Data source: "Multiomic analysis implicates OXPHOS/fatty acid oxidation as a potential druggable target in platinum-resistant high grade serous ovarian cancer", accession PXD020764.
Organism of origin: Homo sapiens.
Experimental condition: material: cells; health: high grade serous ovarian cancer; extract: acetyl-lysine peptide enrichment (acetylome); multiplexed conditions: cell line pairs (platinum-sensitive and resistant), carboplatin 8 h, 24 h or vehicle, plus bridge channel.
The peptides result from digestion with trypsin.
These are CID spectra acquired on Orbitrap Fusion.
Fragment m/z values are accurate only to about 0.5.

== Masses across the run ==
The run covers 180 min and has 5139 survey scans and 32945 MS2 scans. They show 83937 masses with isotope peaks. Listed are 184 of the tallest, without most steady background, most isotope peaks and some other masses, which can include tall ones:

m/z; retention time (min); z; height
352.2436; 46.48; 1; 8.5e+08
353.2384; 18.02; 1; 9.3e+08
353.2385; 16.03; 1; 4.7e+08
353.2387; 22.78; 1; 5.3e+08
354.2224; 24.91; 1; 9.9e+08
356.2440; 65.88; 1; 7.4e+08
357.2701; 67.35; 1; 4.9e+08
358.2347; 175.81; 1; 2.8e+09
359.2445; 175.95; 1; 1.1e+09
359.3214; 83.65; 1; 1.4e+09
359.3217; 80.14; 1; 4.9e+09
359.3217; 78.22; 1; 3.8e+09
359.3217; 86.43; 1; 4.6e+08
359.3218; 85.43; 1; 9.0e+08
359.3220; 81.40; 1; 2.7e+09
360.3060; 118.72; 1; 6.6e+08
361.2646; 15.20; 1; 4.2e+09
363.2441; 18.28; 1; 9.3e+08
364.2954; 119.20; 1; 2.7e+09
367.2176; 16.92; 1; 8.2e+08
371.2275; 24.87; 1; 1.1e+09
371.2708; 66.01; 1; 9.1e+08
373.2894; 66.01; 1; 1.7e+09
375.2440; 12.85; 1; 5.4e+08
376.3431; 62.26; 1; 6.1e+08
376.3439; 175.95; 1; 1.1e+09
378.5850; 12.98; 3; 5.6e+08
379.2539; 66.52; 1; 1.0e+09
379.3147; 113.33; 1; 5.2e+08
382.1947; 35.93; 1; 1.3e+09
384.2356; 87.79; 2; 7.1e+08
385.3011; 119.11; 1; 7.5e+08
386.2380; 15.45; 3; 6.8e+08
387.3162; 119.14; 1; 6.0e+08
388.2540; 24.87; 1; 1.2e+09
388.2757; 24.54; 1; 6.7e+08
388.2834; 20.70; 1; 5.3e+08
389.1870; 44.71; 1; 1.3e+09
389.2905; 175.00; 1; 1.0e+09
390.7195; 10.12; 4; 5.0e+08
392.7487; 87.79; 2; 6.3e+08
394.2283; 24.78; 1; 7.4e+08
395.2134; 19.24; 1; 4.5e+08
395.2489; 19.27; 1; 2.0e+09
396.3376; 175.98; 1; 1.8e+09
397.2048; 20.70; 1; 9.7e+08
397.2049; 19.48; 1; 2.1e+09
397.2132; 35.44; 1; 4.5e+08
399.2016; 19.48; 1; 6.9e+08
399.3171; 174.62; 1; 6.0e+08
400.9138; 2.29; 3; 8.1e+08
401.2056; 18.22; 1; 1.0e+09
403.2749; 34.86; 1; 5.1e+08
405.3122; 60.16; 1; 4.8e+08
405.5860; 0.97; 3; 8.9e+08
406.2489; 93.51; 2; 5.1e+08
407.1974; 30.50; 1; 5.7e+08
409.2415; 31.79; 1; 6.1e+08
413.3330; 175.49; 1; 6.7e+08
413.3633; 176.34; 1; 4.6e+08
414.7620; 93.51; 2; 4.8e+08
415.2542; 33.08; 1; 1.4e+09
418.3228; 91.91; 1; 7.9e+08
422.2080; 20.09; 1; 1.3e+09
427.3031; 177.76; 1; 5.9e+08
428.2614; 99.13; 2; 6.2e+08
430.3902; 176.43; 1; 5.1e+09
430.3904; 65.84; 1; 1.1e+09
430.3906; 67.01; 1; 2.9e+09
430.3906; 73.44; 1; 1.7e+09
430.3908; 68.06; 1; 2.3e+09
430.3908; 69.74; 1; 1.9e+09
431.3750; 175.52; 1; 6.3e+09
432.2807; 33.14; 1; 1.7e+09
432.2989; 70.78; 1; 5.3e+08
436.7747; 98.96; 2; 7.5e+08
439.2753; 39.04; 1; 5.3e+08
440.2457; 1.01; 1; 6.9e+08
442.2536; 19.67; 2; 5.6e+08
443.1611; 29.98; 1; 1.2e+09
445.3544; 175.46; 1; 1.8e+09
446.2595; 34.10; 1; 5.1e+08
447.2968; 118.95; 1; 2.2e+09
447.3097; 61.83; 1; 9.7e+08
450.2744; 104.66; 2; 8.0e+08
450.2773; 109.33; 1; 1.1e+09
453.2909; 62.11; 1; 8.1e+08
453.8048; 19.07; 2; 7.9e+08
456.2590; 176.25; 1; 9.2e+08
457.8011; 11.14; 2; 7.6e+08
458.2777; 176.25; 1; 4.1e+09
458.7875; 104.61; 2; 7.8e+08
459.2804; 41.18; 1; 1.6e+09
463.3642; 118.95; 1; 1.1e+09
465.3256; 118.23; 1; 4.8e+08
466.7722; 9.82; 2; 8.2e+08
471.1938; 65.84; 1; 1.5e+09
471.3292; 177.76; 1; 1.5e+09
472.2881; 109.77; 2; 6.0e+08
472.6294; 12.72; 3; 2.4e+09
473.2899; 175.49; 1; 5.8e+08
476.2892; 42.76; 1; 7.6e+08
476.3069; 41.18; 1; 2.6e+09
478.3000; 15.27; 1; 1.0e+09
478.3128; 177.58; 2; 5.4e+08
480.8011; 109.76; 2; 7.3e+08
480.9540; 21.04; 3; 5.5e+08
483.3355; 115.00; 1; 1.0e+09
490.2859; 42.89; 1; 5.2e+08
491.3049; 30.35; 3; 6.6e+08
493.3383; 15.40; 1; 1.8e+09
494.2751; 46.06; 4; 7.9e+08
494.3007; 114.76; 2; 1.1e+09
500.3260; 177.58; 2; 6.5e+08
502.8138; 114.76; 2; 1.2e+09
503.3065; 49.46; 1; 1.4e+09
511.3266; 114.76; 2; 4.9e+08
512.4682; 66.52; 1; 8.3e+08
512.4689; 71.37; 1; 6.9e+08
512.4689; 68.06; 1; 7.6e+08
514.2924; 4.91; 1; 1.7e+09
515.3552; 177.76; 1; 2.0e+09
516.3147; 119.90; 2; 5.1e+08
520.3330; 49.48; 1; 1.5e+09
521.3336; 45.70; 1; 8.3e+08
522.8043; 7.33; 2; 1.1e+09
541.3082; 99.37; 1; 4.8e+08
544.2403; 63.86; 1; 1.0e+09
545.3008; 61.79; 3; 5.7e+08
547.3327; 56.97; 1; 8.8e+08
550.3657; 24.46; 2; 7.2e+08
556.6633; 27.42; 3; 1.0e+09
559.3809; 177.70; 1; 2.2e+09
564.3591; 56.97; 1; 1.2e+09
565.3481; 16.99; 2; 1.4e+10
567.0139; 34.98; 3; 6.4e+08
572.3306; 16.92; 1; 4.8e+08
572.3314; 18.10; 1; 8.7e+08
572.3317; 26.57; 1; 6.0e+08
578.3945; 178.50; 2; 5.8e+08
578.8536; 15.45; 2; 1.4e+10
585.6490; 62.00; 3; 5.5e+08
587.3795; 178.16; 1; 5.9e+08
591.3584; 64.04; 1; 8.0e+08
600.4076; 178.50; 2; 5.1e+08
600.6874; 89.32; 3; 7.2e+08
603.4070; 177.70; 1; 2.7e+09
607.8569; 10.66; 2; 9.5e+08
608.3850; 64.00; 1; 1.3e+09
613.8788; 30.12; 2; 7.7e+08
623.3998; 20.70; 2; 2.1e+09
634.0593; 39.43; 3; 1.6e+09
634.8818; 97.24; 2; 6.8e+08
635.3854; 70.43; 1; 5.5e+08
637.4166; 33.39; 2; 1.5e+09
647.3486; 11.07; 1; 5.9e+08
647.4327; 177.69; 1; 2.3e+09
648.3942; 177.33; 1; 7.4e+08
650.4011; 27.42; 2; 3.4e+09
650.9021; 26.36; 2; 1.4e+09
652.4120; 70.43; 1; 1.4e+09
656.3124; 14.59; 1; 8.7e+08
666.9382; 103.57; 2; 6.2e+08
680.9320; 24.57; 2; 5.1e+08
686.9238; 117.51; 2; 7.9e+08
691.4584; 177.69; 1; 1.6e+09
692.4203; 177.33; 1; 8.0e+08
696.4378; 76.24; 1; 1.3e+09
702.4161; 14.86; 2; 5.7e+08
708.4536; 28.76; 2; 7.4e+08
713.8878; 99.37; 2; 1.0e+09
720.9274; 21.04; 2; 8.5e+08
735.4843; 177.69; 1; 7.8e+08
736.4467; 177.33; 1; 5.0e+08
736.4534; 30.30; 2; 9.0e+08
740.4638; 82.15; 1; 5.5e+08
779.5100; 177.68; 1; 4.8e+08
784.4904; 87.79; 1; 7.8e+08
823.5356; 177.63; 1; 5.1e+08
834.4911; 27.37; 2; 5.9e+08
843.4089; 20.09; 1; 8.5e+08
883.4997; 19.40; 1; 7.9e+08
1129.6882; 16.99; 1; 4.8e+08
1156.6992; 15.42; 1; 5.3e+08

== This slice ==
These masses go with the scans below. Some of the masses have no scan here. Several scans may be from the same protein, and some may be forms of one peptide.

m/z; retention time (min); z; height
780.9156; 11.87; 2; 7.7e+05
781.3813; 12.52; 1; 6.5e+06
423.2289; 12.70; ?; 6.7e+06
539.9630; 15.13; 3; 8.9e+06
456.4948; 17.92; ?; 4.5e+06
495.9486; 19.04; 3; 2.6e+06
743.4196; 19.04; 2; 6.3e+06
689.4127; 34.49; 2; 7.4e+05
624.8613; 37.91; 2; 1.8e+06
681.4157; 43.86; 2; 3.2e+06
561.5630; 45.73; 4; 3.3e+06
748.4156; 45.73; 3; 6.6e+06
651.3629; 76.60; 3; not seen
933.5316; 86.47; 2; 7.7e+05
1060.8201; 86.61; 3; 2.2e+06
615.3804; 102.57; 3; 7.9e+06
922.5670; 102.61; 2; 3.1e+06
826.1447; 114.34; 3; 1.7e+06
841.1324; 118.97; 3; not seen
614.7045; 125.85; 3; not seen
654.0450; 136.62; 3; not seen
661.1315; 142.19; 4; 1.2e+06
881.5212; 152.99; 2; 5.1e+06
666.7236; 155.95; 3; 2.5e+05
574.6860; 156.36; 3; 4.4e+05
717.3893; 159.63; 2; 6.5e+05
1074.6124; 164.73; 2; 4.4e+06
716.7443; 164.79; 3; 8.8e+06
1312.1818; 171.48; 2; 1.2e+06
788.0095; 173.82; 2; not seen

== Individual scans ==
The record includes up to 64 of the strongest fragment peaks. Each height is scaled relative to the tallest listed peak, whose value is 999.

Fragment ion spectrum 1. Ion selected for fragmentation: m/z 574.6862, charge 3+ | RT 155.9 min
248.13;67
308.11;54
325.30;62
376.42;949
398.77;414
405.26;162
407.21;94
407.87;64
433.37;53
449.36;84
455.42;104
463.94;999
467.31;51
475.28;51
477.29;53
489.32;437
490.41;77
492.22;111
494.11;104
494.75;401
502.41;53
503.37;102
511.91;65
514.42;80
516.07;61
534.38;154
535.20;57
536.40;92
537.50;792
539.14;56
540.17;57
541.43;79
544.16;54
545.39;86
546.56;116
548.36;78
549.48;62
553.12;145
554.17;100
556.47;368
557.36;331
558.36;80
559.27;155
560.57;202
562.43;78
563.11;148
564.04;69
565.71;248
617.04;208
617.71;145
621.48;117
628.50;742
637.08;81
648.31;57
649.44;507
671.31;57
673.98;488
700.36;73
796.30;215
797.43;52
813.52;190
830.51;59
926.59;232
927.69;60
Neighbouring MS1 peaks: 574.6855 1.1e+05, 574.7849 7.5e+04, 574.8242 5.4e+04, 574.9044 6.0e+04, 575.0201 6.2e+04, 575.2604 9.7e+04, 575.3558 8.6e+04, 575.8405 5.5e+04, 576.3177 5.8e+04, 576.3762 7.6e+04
What it could be: {"(+229.16)-LPPYLIFC(+57.02)IK(+229.16)": "99%"}
Source protein: Ubiquitin carboxyl-terminal hydrolase 39 (USP39, Q53GS9)
Peak assignments: 463.94 -> b6++; 376.42 -> y1; 537.50 -> b7++ or b3; 649.44 -> y3; 673.98 -> b9++; 489.32 -> y2; 926.59 -> b6; 796.30 -> y4; 813.52 -> b5; 617.71 -> b8++; 455.42 -> y5++; 407.21 -> b5++; 490.41 -> y2 isotope; 700.36 -> b4; 511.91 -> y6++; 325.30 -> y3++; 927.69 -> b6 isotope; 797.43 -> y4 isotope

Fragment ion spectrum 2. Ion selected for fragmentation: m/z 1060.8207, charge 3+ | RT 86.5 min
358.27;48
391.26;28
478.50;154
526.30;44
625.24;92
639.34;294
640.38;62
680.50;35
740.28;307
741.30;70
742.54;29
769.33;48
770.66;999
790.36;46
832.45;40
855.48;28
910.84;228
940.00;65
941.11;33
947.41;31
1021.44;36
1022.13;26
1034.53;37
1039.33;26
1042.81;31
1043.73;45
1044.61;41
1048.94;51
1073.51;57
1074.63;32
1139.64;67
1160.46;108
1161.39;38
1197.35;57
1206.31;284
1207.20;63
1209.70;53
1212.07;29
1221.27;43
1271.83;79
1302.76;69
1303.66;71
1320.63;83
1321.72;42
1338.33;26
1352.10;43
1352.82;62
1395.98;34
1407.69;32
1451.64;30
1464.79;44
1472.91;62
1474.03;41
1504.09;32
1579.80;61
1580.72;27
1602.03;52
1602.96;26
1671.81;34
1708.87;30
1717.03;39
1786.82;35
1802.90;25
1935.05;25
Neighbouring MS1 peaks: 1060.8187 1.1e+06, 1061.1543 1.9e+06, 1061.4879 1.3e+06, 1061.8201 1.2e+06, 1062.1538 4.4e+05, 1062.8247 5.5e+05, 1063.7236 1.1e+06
What it could be: {"(+229.16)-QPAIMPGQSYGLEDGSC(+57.02)SYK(+42.01)DFSESR": "99%"}
Source protein: Heterogeneous nuclear ribonucleoprotein L (HNRNPL, P14866)
Peak assignments: 770.66 -> b5; 740.28 -> y6; 639.34 -> b4; 1206.31 -> y21++; 478.50 -> y4; 1160.46 -> y9; 625.24 -> y5; 1320.63 -> y10; 1271.83 -> y22++; 1303.66 -> y10-NH3; 741.30 -> y6 isotope; 1302.76 -> b10; 1139.64 -> b9; 940.00 -> y16++; 1472.91 -> b12; 640.38 -> b4 isotope; 1579.80 -> y13; 1073.51 -> y8; 1602.03 -> b13; 358.27 -> b1; 790.36 -> y13++; 526.30 -> b3; 1464.79 -> y12; 1352.10 -> b22++; 1221.27 -> b20++; 1321.72 -> y10 isotope; 1474.03 -> b12 isotope; 1717.03 -> b14; 1161.39 -> y9 isotope; 1021.44 -> y17++; 1395.98 -> b23++; 1407.69 -> y11; 1074.63 -> y8 isotope; 1708.87 -> y14; 391.26 -> y3; 1580.72 -> y13 isotope; 1602.96 -> b13 isotope

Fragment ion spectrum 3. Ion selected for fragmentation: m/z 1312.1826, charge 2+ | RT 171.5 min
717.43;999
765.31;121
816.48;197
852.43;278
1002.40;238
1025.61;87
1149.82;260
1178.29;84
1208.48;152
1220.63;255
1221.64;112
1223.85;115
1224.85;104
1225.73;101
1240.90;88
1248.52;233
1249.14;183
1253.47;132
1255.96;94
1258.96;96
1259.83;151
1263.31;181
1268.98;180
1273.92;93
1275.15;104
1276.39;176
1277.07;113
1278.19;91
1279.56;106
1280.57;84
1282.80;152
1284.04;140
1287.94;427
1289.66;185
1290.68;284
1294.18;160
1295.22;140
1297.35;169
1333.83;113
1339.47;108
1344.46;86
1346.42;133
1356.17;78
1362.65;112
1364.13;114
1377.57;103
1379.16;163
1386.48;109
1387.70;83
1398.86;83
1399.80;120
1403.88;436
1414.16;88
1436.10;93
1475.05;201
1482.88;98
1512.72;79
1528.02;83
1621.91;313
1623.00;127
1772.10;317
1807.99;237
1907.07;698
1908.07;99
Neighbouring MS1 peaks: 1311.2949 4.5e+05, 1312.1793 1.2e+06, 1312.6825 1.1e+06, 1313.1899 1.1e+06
What it could be: {"(+229.16)-DFSWSPGGNIIAFWVPEDK(+229.16)": "90%"}
Source protein: Eukaryotic translation initiation factor 3 subunit B (EIF3B, P55884)
Peak assignments: 717.43 -> y4; 1907.07 -> b15; 1403.88 -> b11; 1772.10 -> y14; 1621.91 -> b13; 1290.68 -> b10; 852.43 -> b5; 1149.82 -> y7; 1220.63 -> y8; 1002.40 -> y6; 1807.99 -> b14; 816.48 -> y5; 1623.00 -> b13 isotope; 765.31 -> b4; 1333.83 -> y9; 1221.64 -> y8 isotope; 1908.07 -> b15 isotope

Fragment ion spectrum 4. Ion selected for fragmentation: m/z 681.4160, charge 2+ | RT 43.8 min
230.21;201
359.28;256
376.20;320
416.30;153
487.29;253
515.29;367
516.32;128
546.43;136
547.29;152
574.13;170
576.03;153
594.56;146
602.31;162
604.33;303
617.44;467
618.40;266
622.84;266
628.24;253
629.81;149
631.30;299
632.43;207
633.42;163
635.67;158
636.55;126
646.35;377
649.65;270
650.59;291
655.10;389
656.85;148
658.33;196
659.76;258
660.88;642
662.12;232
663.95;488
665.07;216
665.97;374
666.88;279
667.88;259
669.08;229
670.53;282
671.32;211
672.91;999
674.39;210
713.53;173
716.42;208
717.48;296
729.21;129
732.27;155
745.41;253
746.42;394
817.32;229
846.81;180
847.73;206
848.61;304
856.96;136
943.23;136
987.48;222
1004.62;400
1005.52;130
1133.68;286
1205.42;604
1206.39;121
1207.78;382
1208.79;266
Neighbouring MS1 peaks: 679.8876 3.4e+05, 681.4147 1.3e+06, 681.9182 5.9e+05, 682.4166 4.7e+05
What it could be: {"(+229.16)-EGVMVAK(+42.01)K(+229.16)": "99%"}
Source protein: Plectin (PLEC, Q15149) (or a close relative)
Peak assignments: 617.44 -> y3; 646.35 -> b4; 515.29 -> b3; 376.20 -> y1; 359.28 -> b1; 628.24 -> b4-H2O; 487.29 -> a3; 745.41 -> b5; 716.42 -> y4; 847.73 -> y5; 416.30 -> b2; 546.43 -> y2; 516.32 -> b3 isotope

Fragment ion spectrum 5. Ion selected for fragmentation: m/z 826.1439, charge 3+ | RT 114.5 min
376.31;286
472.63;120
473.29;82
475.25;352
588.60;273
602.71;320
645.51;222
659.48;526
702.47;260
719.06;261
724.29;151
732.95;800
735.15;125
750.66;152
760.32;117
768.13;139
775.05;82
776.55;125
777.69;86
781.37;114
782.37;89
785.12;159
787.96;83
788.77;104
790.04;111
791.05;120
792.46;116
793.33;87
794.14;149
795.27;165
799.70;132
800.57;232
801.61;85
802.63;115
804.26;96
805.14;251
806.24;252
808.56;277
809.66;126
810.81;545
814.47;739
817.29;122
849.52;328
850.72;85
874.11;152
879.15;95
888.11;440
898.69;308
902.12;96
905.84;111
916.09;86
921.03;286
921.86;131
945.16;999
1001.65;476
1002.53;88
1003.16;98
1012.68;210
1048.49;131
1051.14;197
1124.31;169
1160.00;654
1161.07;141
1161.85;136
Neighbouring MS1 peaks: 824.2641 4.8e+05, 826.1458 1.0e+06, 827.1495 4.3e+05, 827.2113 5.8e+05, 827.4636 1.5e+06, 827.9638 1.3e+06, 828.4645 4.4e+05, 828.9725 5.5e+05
What it could be: {"(+229.16)-NENK(+229.16)PYLFYFNIVK(+229.16)": "99%"}
Source protein: Choline transporter-like protein 2 (SLC44A2, Q8IWA5)
Peak assignments: 945.16 -> b11++; 732.95 -> b8++; 814.47 -> b9++; 659.48 -> b7++; 1001.65 -> b12++; 888.11 -> b10++; 475.25 -> y2; 849.52 -> y5; 376.31 -> y1; 588.60 -> y3; 702.47 -> y4; 1012.68 -> y6; 1051.14 -> b13++; 879.15 -> b10-H2O++; 850.72 -> y5 isotope; 473.29 -> b2

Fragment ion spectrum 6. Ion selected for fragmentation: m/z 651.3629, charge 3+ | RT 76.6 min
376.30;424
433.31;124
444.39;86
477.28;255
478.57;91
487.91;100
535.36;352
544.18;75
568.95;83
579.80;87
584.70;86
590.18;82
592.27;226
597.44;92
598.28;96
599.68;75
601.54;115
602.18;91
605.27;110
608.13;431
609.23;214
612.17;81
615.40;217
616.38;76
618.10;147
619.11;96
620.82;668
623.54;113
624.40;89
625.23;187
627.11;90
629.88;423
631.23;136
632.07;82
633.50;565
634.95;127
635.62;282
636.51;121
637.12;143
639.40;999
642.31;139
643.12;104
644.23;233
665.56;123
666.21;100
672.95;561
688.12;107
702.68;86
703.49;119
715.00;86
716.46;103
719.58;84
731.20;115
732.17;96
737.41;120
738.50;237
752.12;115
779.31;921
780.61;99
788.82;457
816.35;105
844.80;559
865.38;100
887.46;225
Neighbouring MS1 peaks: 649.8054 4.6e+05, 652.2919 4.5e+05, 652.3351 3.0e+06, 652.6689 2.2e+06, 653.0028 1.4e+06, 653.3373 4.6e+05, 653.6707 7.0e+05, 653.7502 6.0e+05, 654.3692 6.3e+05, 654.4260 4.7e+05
What it could be: {"(+229.16)-SEK(+42.01)SIASLQEMTK(+229.16)": "99%"}
Source protein: Protein NPAT (NPAT, Q14207)
Peak assignments: 672.95 -> b10++; 788.82 -> b12++; 608.13 -> y3 or b9++; 376.30 -> y1; 535.36 -> b8-H2O++; 477.28 -> y2; 738.50 -> b11++; 887.46 -> b6; 625.23 -> y9++; 737.41 -> y4; 703.49 -> b4; 816.35 -> b5; 865.38 -> y5; 487.91 -> b7++; 598.28 -> b3-H2O; 444.39 -> b6++; 568.95 -> y8++; 544.18 -> b8++

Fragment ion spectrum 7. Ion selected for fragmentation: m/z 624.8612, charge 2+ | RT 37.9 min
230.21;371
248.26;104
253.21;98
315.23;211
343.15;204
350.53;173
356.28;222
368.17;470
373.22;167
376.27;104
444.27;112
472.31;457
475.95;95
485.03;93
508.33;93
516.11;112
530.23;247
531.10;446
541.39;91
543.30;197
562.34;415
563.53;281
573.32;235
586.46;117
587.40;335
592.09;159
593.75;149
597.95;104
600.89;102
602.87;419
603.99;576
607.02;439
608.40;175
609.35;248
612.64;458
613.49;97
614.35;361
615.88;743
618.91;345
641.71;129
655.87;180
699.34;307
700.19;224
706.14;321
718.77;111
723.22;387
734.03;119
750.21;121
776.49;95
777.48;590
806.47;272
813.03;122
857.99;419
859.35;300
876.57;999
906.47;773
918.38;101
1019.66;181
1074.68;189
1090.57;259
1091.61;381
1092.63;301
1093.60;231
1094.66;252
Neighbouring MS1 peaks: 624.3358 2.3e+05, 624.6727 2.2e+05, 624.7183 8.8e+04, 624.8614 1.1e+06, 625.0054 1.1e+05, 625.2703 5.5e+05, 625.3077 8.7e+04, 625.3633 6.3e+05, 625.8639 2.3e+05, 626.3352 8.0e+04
What it could be: {"(+229.16)-IEYAK(+42.01)PTR": "99%"}
Source protein: Heterogeneous nuclear ribonucleoprotein L (HNRNPL, P14866)
Peak assignments: 876.57 -> b5; 906.47 -> y7; 615.88 -> parent-H2O++; 777.48 -> y6; 472.31 -> b2; 614.35 -> y5; 315.23 -> a1; 343.15 -> b1; 543.30 -> y4; 1074.68 -> b7; 373.22 -> y3; 444.27 -> a2

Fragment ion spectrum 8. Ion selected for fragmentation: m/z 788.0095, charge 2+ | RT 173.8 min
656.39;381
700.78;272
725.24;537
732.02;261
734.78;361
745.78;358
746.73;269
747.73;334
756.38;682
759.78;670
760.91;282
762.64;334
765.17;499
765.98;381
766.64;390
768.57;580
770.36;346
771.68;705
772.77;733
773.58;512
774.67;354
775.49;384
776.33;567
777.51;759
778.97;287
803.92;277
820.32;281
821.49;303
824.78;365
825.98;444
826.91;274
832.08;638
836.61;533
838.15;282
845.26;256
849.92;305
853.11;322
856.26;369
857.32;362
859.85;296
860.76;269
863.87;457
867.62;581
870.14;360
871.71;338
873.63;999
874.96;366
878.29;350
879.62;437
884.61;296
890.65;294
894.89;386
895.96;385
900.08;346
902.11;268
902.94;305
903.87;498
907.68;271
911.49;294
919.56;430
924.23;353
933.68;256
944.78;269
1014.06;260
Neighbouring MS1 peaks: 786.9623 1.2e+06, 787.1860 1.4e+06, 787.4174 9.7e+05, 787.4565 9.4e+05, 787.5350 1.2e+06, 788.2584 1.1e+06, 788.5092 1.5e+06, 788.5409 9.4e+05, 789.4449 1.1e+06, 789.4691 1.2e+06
What it could be: {"(+229.16)-LSIIFPLWK(+229.16)": "90%"}
Source protein: Phosphatidylinositol 4-phosphate 3-kinase C2 domain-containing subunit alpha (PIK3C2A, O00443)
Peak assignments: 919.56 -> y5; 656.39 -> b4; 778.97 -> parent-H2O++

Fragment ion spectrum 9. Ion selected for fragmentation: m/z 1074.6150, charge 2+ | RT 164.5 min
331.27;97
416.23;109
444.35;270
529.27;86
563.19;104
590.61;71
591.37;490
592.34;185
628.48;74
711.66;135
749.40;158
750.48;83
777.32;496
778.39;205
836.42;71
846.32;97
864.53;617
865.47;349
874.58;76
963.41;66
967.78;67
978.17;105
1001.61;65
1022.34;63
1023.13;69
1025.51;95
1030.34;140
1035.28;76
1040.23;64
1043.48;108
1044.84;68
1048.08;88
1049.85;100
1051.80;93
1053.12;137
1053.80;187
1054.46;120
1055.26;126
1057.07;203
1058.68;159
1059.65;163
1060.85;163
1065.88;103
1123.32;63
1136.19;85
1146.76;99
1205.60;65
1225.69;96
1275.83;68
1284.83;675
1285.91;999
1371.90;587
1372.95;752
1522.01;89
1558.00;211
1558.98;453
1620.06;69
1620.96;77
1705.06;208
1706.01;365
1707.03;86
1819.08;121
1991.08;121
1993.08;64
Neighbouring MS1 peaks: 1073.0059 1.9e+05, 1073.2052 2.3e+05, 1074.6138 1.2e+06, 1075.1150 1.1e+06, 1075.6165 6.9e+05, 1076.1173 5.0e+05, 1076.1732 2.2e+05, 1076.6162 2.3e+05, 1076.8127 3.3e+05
What it could be: {"(+229.16)-TIFWSPQGQFVVLAGLR": "99%"}
Source protein: Eukaryotic translation initiation factor 3 subunit B (EIF3B, P55884)
Peak assignments: 1284.83 -> y12; 864.53 -> b5; 1371.90 -> y13; 777.32 -> b4; 591.37 -> b3; 865.47 -> b5 isotope; 444.35 -> b2; 1558.00 -> y14; 1705.06 -> y15; 778.39 -> b4 isotope; 592.34 -> b3 isotope; 1059.65 -> y10; 749.40 -> a4; 416.23 -> y4; 563.19 -> a3; 1065.88 -> parent-H2O++; 1146.76 -> b8; 331.27 -> b1; 846.32 -> b5-H2O; 529.27 -> y5; 1620.96 -> b12 isotope; 874.58 -> y8; 628.48 -> y6; 836.42 -> a5; 1620.06 -> b12

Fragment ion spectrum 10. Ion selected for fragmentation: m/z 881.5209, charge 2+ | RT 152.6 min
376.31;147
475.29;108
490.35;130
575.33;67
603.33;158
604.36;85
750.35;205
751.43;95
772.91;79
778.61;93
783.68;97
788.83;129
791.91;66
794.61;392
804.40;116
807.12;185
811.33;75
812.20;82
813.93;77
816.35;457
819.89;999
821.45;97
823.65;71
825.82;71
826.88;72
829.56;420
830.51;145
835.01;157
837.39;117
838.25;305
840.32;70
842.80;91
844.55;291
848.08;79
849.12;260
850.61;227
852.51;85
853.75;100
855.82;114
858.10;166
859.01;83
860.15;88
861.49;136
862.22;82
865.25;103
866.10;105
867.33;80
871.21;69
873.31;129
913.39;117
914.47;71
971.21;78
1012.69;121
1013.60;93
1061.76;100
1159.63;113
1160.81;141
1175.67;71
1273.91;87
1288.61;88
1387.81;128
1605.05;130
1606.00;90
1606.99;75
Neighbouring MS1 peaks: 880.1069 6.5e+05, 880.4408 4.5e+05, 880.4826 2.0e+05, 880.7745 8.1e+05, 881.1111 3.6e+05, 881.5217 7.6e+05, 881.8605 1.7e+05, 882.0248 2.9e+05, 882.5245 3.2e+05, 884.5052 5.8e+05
Compared with scan 5, the neutral mass is about 714.38 Da lighter. The peaks in common include that scan's y1, y2 and y6.
What it could be: {"(+229.16)-PYLFYFNIVK(+229.16)": "80%", "something else": "20%"}
Source protein: Choline transporter-like protein 2 (SLC44A2, Q8IWA5), if the peptide is right
Peak assignments: 750.35 -> b4; 603.33 -> b3; 376.31 -> y1; 490.35 -> b2; 873.31 -> parent-NH3++; 1012.69 -> y6; 913.39 -> b5; 1159.63 -> y7; 475.29 -> y2; 751.43 -> b4 isotope; 1013.60 -> y6 isotope; 914.47 -> b5 isotope; 575.33 -> a3

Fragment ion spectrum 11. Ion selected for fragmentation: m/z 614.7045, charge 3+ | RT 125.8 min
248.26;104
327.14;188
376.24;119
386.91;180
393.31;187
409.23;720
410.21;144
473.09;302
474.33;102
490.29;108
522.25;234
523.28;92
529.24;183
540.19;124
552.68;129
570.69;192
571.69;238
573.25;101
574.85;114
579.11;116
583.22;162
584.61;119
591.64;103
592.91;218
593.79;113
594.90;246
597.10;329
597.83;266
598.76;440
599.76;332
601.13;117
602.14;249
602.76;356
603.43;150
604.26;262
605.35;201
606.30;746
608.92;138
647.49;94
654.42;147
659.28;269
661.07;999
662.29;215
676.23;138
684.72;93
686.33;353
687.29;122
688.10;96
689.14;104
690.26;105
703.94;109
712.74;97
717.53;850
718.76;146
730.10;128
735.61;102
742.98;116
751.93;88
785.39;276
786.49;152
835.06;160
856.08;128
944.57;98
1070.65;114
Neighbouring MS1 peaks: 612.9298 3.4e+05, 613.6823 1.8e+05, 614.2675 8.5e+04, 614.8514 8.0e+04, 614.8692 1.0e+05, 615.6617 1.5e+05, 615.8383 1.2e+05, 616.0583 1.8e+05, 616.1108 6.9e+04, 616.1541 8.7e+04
What it could be: {"(+229.16)-MLVLVLGDLHIPHR": "99%"}
Source protein: Vacuolar protein sorting-associated protein 29 (VPS29, Q9UBQ0)
Peak assignments: 661.07 -> b10++; 717.53 -> b11++; 409.23 -> y3; 686.33 -> b4; 473.09 -> y8++; 785.39 -> b5; 659.28 -> y5; 522.25 -> y4; 529.24 -> y9++; 786.49 -> b5 isotope; 410.21 -> y3 isotope; 608.92 -> parent-H2O+++; 687.29 -> b4 isotope; 579.11 -> y10++; 1070.65 -> b8; 573.25 -> b3; 944.57 -> y8; 523.28 -> y4 isotope

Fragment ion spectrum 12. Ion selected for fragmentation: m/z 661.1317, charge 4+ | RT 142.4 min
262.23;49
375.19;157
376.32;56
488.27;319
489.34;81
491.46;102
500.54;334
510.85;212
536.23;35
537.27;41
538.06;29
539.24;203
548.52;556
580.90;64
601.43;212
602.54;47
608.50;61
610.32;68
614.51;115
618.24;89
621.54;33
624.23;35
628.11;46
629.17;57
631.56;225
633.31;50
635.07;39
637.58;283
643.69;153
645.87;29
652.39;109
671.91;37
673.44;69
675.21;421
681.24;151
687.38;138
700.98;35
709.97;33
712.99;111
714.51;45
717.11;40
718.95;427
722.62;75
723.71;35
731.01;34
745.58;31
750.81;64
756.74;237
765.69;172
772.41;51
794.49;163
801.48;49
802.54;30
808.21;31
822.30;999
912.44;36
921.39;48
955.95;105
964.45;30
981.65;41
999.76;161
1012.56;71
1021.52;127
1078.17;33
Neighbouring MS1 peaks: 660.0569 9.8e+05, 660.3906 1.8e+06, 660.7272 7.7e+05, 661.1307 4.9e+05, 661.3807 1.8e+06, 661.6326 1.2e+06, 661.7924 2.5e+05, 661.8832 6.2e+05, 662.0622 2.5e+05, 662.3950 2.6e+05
What it could be: {"(+229.16)-QWLDLHLHQEIPTSLLILSR": "99%"}
Source protein: Mitochondrial proton/calcium exchanger protein (LETM1, O95202)
Peak assignments: 822.30 -> b11++; 548.52 -> b11+++; 718.95 -> b16+++; 500.54 -> y9++; 488.27 -> y4; 601.43 -> y5; 510.85 -> b10+++; 765.69 -> b10++; 794.49 -> b18+++; 999.76 -> y9; 375.19 -> y3; 643.69 -> b14+++; 681.24 -> b15+++; 1021.52 -> b15++; 614.51 -> b13+++; 955.95 -> b14-NH3++ or b14-H2O++; 489.34 -> y4 isotope; 376.32 -> y3 isotope; 772.41 -> b4; 801.48 -> y7; 262.23 -> y2; 602.54 -> y5 isotope; 714.51 -> y6; 981.65 -> y9-H2O; 621.54 -> y11++; 802.54 -> y7 isotope

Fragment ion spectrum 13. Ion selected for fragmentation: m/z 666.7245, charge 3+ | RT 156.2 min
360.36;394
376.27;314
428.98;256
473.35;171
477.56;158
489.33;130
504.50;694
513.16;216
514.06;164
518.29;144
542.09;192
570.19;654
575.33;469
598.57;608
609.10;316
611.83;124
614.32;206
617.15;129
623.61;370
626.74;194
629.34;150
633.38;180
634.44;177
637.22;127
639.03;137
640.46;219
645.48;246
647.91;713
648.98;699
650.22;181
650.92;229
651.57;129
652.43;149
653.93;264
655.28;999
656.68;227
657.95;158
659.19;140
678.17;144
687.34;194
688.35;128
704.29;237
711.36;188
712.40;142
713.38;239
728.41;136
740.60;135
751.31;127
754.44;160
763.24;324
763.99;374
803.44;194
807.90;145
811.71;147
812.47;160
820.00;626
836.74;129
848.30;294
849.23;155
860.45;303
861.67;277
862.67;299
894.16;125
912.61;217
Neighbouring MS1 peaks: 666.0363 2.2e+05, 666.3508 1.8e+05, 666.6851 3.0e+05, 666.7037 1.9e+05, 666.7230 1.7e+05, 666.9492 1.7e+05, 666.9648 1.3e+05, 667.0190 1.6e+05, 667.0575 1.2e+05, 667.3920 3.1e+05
What it could be: {"(+229.16)-GGILAIASLIGVEGGNATR": "90%"}
Source protein: Serine/threonine-protein kinase mTOR (MTOR, P42345)
Peak assignments: 647.91 -> b12++; 504.50 -> b9-H2O++; 570.19 -> b10++ or b4; 598.57 -> b11++; 575.33 -> y6; 860.45 -> y9; 704.29 -> y7; 912.61 -> b8 or b18++; 803.44 -> y8; 754.44 -> b6; 518.29 -> y5

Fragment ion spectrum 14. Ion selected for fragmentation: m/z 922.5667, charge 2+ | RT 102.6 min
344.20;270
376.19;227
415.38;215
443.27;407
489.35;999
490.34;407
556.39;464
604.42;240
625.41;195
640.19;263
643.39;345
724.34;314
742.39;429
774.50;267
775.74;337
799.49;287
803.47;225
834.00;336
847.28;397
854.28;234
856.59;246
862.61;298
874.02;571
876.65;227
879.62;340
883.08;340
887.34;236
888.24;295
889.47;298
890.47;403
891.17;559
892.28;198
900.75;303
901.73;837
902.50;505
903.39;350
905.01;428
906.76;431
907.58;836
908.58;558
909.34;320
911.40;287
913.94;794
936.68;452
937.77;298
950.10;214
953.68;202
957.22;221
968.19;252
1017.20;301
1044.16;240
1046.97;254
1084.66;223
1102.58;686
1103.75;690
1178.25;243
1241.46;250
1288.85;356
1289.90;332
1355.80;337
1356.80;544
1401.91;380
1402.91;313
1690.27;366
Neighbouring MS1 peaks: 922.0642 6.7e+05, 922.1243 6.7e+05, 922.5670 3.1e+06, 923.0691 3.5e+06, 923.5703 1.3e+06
What it could be: {"(+229.16)-NVLSVGTAVK(+42.01)DLK(+229.16)": "99%"}
Source protein: Protein NPAT (NPAT, Q14207)
Peak assignments: 489.35 -> y2; 913.94 -> parent-H2O++; 1102.58 -> y8; 556.39 -> b3; 742.39 -> b5; 443.27 -> b2; 490.34 -> y2 isotope; 1401.91 -> y11; 1288.85 -> y10; 643.39 -> b4; 1355.80 -> b11; 1289.90 -> y10 isotope; 1402.91 -> y11 isotope; 799.49 -> b6; 344.20 -> b1; 774.50 -> y4; 856.59 -> y5-NH3; 604.42 -> y3; 376.19 -> y1; 1084.66 -> y8-H2O; 415.38 -> a2; 953.68 -> b8-H2O; 625.41 -> b4-H2O

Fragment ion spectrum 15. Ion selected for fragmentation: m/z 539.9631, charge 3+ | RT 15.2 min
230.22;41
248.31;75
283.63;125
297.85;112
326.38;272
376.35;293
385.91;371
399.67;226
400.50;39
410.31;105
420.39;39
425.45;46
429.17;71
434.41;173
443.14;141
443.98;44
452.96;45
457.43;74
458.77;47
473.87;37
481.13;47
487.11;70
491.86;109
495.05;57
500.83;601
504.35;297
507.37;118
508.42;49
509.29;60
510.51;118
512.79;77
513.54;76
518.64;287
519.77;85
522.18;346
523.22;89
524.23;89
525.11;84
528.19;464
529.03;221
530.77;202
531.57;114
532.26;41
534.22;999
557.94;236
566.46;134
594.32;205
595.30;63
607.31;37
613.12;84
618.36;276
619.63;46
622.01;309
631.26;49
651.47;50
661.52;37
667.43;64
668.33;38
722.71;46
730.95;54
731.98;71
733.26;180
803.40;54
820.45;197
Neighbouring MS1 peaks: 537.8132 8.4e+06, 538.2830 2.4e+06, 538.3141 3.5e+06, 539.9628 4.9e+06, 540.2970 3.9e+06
What it could be: {"(+229.16)-GK(+42.01)HGFSDNQK(+229.16)": "99%"}
Source protein: PEST proteolytic signal-containing nuclear protein (PCNP, Q8WW12)
Peak assignments: 534.22 -> parent-H2O+++; 500.83 -> b7++; 622.01 -> b9++; 504.35 -> y2; 376.35 -> y1; 618.36 -> y3; 326.38 -> b4++; 557.94 -> b8++; 399.67 -> b5++; 594.32 -> b3; 820.45 -> y5; 733.26 -> y4; 434.41 -> b6-H2O++; 443.14 -> b6++; 297.85 -> b3++; 491.86 -> b7-H2O++; 512.79 -> y7++; 457.43 -> b2; 595.30 -> b3 isotope; 651.47 -> b4

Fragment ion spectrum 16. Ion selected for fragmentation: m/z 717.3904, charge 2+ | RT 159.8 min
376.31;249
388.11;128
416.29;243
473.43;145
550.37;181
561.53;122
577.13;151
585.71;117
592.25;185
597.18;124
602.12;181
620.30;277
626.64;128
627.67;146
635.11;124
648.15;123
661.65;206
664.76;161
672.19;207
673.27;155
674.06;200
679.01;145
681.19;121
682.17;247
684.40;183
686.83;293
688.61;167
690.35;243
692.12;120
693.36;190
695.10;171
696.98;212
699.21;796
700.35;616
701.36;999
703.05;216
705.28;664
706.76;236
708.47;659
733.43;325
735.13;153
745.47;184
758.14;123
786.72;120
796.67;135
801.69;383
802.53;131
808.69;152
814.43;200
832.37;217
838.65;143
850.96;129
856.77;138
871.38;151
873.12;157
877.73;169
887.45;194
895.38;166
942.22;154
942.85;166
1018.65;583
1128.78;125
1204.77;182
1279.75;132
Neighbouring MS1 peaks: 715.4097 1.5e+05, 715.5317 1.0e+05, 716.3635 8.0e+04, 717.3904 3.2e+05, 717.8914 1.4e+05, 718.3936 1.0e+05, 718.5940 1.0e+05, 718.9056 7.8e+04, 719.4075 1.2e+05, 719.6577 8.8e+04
What it could be: {"(+229.16)-WWVLGAWMR": "99%"}
Source protein: Mitochondrial import inner membrane translocase subunit Tim29 (TIMM29, Q9BSF4)
Peak assignments: 701.36 -> b3; 708.47 -> parent-H2O++; 1018.65 -> y8; 733.43 -> y6; 620.30 -> y5; 416.29 -> b1; 832.37 -> y7

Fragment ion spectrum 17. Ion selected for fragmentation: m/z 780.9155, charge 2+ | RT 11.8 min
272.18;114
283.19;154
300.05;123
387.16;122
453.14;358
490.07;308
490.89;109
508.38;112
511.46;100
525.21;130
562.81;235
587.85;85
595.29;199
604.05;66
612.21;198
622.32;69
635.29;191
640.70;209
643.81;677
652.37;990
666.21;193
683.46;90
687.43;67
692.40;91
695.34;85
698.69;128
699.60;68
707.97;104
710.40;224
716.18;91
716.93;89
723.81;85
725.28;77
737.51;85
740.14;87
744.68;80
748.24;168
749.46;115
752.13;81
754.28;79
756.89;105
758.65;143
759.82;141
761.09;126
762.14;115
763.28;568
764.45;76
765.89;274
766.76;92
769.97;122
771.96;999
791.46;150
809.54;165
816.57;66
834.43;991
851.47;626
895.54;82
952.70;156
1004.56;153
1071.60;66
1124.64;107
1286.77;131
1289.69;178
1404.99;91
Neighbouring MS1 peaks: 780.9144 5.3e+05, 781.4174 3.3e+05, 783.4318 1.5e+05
What it could be: {"(+42.01)-SQPGQK(+42.01)PAASPRPR": "99%"}
Source protein: Isoform 5 of Calpastatin (CAST, P20810-5)
Peak assignments: 771.96 -> parent-H2O++; 834.43 -> y8-NH3; 652.37 -> y12++; 851.47 -> y8; 710.40 -> b6; 612.21 -> y5; 1289.69 -> b12; 1004.56 -> y9-NH3; 1286.77 -> y12-NH3; 525.21 -> y4; 272.18 -> y2; 508.38 -> y4-NH3; 511.46 -> y9++; 692.40 -> b6-H2O; 683.46 -> y6; 737.51 -> y7-NH3; 754.28 -> y7; 604.05 -> y11++

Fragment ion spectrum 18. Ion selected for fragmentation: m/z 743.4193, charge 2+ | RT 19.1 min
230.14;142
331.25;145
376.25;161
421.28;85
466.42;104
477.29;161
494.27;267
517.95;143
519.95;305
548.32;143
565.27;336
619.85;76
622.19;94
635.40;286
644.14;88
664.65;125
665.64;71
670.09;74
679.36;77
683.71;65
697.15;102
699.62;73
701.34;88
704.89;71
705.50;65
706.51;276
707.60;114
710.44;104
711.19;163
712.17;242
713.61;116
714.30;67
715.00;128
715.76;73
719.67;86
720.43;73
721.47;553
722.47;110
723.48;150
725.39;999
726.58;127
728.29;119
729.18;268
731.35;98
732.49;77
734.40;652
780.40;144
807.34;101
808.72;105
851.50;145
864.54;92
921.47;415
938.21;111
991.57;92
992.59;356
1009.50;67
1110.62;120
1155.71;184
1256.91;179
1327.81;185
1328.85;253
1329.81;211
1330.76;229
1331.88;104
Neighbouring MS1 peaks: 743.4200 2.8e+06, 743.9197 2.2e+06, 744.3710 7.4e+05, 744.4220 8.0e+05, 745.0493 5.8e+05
What it could be: {"(+229.16)-TYAGGTASATK(+229.16)": "99%"}
Source protein: Isoform 5 of Calpastatin (CAST, P20810-5)
Peak assignments: 734.40 -> parent-H2O++; 921.47 -> y8; 992.59 -> y9; 565.27 -> b3; 635.40 -> y4; 706.51 -> y5; 494.27 -> b2; 1155.71 -> y10; 376.25 -> y1; 477.29 -> y2; 331.25 -> b1; 851.50 -> b7; 780.40 -> b6; 548.32 -> y3; 1110.62 -> b10; 707.60 -> y5 isotope; 466.42 -> a2; 807.34 -> y6; 622.19 -> b4; 991.57 -> b9-H2O; 864.54 -> y7; 679.36 -> b5; 1009.50 -> b9

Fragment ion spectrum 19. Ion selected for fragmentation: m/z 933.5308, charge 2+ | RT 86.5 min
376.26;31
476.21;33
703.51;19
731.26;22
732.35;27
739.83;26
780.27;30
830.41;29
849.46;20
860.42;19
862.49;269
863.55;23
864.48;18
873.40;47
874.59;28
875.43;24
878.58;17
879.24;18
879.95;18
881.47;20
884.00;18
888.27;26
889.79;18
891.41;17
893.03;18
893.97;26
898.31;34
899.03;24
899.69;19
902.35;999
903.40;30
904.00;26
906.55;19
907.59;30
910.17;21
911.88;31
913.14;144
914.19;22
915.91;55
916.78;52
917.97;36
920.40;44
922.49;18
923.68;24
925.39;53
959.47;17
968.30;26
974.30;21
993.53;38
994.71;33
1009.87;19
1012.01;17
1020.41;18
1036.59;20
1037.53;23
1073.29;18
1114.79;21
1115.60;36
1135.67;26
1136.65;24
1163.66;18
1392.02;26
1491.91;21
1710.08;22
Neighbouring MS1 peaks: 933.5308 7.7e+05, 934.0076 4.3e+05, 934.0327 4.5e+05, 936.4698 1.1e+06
What it could be: {"(+229.16)-MDNLK(+42.01)YVNQLK(+229.16)": "90%"}
Source protein: Centromere protein F (CENPF, P49454)
Peak assignments: 873.40 -> b5; 993.53 -> y6; 476.21 -> b2; 376.26 -> y1; 830.41 -> y5; 874.59 -> b5 isotope; 1135.67 -> b7; 1036.59 -> b6

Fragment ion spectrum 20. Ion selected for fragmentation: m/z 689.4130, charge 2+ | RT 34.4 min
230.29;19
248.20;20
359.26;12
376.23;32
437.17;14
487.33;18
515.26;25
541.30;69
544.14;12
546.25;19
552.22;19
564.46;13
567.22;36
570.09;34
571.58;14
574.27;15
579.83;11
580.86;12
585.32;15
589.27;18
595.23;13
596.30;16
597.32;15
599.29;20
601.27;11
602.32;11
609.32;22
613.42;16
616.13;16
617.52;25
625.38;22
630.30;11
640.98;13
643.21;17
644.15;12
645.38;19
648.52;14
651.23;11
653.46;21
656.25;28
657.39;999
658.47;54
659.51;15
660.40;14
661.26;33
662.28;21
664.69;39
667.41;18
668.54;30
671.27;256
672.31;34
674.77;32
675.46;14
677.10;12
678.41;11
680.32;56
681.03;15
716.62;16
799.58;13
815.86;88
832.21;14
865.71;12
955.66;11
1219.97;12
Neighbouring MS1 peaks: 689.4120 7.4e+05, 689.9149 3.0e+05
Relative to scan 4, this peptide measures about 15.99 Da heavier. Recurring here: scan 4's b3, y1 and y3. Shifted by that mass: scan 4's b4 to 662.28.
What it could be: {"(+229.16)-EGVM(+15.99)VAK(+42.01)K(+229.16)": "90%"}
Source protein: Plectin (PLEC, Q15149) (or a close relative)
Peak assignments: 680.32 -> parent-H2O++; 376.23 -> y1; 617.52 -> y3; 515.26 -> b3; 662.28 -> b4

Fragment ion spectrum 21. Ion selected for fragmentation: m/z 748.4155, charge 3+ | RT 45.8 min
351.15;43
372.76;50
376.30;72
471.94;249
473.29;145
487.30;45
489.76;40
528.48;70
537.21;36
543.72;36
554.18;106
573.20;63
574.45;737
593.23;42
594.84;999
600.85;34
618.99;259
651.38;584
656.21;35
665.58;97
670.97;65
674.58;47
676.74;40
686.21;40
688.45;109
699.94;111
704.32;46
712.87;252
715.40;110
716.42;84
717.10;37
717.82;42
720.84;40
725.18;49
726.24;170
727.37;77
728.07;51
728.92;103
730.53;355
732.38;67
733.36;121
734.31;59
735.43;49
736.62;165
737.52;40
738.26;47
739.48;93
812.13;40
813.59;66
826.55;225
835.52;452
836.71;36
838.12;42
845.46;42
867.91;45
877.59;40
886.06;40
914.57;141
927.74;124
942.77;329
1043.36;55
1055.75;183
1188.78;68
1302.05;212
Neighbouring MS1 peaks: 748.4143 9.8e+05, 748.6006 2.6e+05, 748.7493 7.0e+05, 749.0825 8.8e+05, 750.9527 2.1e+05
What it could be: {"(+229.16)-RSAEEEAADLPTK(+42.01)PTK(+229.16)": "99%"}
Source protein: PEST proteolytic signal-containing nuclear protein (PCNP, Q8WW12)
Peak assignments: 594.84 -> b9++; 574.45 -> y3; 651.38 -> b10++; 835.52 -> b13++; 942.77 -> y6; 471.94 -> y6++; 826.55 -> b13-H2O++; 1055.75 -> y7; 473.29 -> b2; 914.57 -> b6-NH3; 699.94 -> b11++; 376.30 -> y1; 1188.78 -> b9; 845.46 -> y5; 886.06 -> y14++

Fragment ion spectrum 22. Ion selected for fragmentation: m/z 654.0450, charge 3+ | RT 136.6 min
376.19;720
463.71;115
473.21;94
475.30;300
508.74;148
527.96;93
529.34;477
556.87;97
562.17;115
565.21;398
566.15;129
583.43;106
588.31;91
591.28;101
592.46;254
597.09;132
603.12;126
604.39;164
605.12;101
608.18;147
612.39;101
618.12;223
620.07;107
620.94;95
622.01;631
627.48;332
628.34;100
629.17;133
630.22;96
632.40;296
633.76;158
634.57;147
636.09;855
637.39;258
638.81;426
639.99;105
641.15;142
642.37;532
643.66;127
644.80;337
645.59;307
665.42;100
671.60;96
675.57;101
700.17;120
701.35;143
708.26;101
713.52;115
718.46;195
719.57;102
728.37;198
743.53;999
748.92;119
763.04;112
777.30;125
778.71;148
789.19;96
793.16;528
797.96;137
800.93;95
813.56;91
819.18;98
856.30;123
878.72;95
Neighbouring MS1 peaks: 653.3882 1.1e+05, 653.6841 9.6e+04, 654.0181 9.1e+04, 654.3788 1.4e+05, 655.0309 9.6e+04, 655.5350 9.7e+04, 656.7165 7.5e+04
What it could be: {"(+229.16)-MAEEVGK(+42.01)LLNEVK(+229.16)": "90%"}
Source protein: Centromere protein F (CENPF, P49454)
Peak assignments: 743.53 -> b11++; 636.09 -> y9++; 376.19 -> y1; 622.01 -> b9++; 793.16 -> b12++; 565.21 -> b8++; 475.30 -> y2; 718.46 -> y4; 604.39 -> y3; 508.74 -> b7++; 719.57 -> y4 isotope

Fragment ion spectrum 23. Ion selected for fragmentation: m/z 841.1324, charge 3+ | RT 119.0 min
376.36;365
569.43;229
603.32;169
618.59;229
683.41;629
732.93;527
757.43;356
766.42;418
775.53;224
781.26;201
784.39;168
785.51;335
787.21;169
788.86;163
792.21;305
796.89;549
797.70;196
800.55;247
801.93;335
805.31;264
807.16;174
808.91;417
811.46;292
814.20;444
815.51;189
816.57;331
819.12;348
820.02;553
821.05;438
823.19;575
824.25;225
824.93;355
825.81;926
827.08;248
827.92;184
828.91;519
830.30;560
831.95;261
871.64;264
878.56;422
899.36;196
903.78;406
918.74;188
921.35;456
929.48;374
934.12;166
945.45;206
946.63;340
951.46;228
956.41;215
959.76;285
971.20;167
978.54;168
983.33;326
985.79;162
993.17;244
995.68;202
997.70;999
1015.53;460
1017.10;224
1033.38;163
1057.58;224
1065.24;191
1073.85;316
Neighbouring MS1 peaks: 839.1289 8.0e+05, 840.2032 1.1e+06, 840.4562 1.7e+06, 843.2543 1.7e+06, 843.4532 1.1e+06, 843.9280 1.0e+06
What it could be: {"(+229.16)-WLQLTHEVEVQYYNIK(+229.16)": "99%"}
Source protein: Stromal interaction molecule 1 (STIM1, Q13586) (or a close relative)
Peak assignments: 825.81 -> y11++; 683.41 -> b9++; 796.89 -> b11++; 732.93 -> b10++; 878.56 -> b12++; 766.42 -> y4; 929.48 -> y5; 376.36 -> y1; 757.43 -> y10++; 1073.85 -> b15++; 871.64 -> b5; 569.43 -> b7++; 1017.10 -> b14++; 1057.58 -> y6; 603.32 -> y3

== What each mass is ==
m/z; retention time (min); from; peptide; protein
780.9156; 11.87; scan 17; (+42.01)-SQPGQK(+42.01)PAASPRPR; CAST
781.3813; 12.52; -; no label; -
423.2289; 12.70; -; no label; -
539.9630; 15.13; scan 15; (+229.16)-GK(+42.01)HGFSDNQK(+229.16); PCNP
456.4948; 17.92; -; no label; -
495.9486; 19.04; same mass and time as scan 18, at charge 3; (+229.16)-TYAGGTASATK(+229.16); CAST
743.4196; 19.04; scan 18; (+229.16)-TYAGGTASATK(+229.16); CAST
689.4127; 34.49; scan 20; (+229.16)-EGVM(+15.99)VAK(+42.01)K(+229.16); PLEC (or a close relative)
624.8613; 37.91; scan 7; (+229.16)-IEYAK(+42.01)PTR; HNRNPL
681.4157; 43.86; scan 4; (+229.16)-EGVMVAK(+42.01)K(+229.16); PLEC (or a close relative)
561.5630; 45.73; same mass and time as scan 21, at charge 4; (+229.16)-RSAEEEAADLPTK(+42.01)PTK(+229.16); PCNP
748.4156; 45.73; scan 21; (+229.16)-RSAEEEAADLPTK(+42.01)PTK(+229.16); PCNP
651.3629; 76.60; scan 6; (+229.16)-SEK(+42.01)SIASLQEMTK(+229.16); NPAT
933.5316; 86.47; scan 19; (+229.16)-MDNLK(+42.01)YVNQLK(+229.16); CENPF
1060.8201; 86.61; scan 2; (+229.16)-QPAIMPGQSYGLEDGSC(+57.02)SYK(+42.01)DFSESR; HNRNPL
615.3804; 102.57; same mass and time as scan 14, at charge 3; (+229.16)-NVLSVGTAVK(+42.01)DLK(+229.16); NPAT
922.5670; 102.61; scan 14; (+229.16)-NVLSVGTAVK(+42.01)DLK(+229.16); NPAT
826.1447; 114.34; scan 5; (+229.16)-NENK(+229.16)PYLFYFNIVK(+229.16); SLC44A2
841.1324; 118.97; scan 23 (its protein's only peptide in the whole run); (+229.16)-WLQLTHEVEVQYYNIK(+229.16); STIM1 (or a close relative) (rests on one peptide)
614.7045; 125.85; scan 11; (+229.16)-MLVLVLGDLHIPHR; VPS29
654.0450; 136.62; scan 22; (+229.16)-MAEEVGK(+42.01)LLNEVK(+229.16); CENPF
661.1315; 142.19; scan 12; (+229.16)-QWLDLHLHQEIPTSLLILSR; LETM1
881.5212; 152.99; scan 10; (+229.16)-PYLFYFNIVK(+229.16) (uncertain); SLC44A2, if the peptide is right
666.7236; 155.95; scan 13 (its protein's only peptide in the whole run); (+229.16)-GGILAIASLIGVEGGNATR; MTOR (rests on one peptide)
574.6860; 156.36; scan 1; (+229.16)-LPPYLIFC(+57.02)IK(+229.16); USP39
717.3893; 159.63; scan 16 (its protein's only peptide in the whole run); (+229.16)-WWVLGAWMR; TIMM29 (rests on one peptide)
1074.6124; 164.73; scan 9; (+229.16)-TIFWSPQGQFVVLAGLR; EIF3B
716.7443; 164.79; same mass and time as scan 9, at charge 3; (+229.16)-TIFWSPQGQFVVLAGLR; EIF3B
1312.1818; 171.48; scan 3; (+229.16)-DFSWSPGGNIIAFWVPEDK(+229.16); EIF3B
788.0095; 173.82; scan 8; (+229.16)-LSIIFPLWK(+229.16); PIK3C2A

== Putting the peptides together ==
- Scans 2 and 7: 2 peptides of Heterogeneous nuclear ribonucleoprotein L (HNRNPL, P14866). These scans cover residues 265-272 and 456-481 of its 589 residues.
- Scans 3 and 9: 2 peptides of Eukaryotic translation initiation factor 3 subunit B (EIF3B, P55884). These scans cover residues 469-487 and 613-629 of its 814 residues.
- Scans 6 and 14: 2 peptides of Protein NPAT (NPAT, Q14207). These scans cover residues 1197-1209 and 1219-1231 of its 1427 residues.
- Scans 15 and 21: 2 peptides of PEST proteolytic signal-containing nuclear protein (PCNP, Q8WW12). These scans cover residues 52-67 and 151-160 of its 178 residues.
- Scans 17 and 18: 2 peptides of Isoform 5 of Calpastatin (CAST, P20810-5). These scans cover residues 2-15 and 60-70 of its 756 residues.
- Scans 19 and 22: 2 peptides of Centromere protein F (CENPF, P49454). These scans cover residues 1335-1347 and 2775-2785 of its 3114 residues.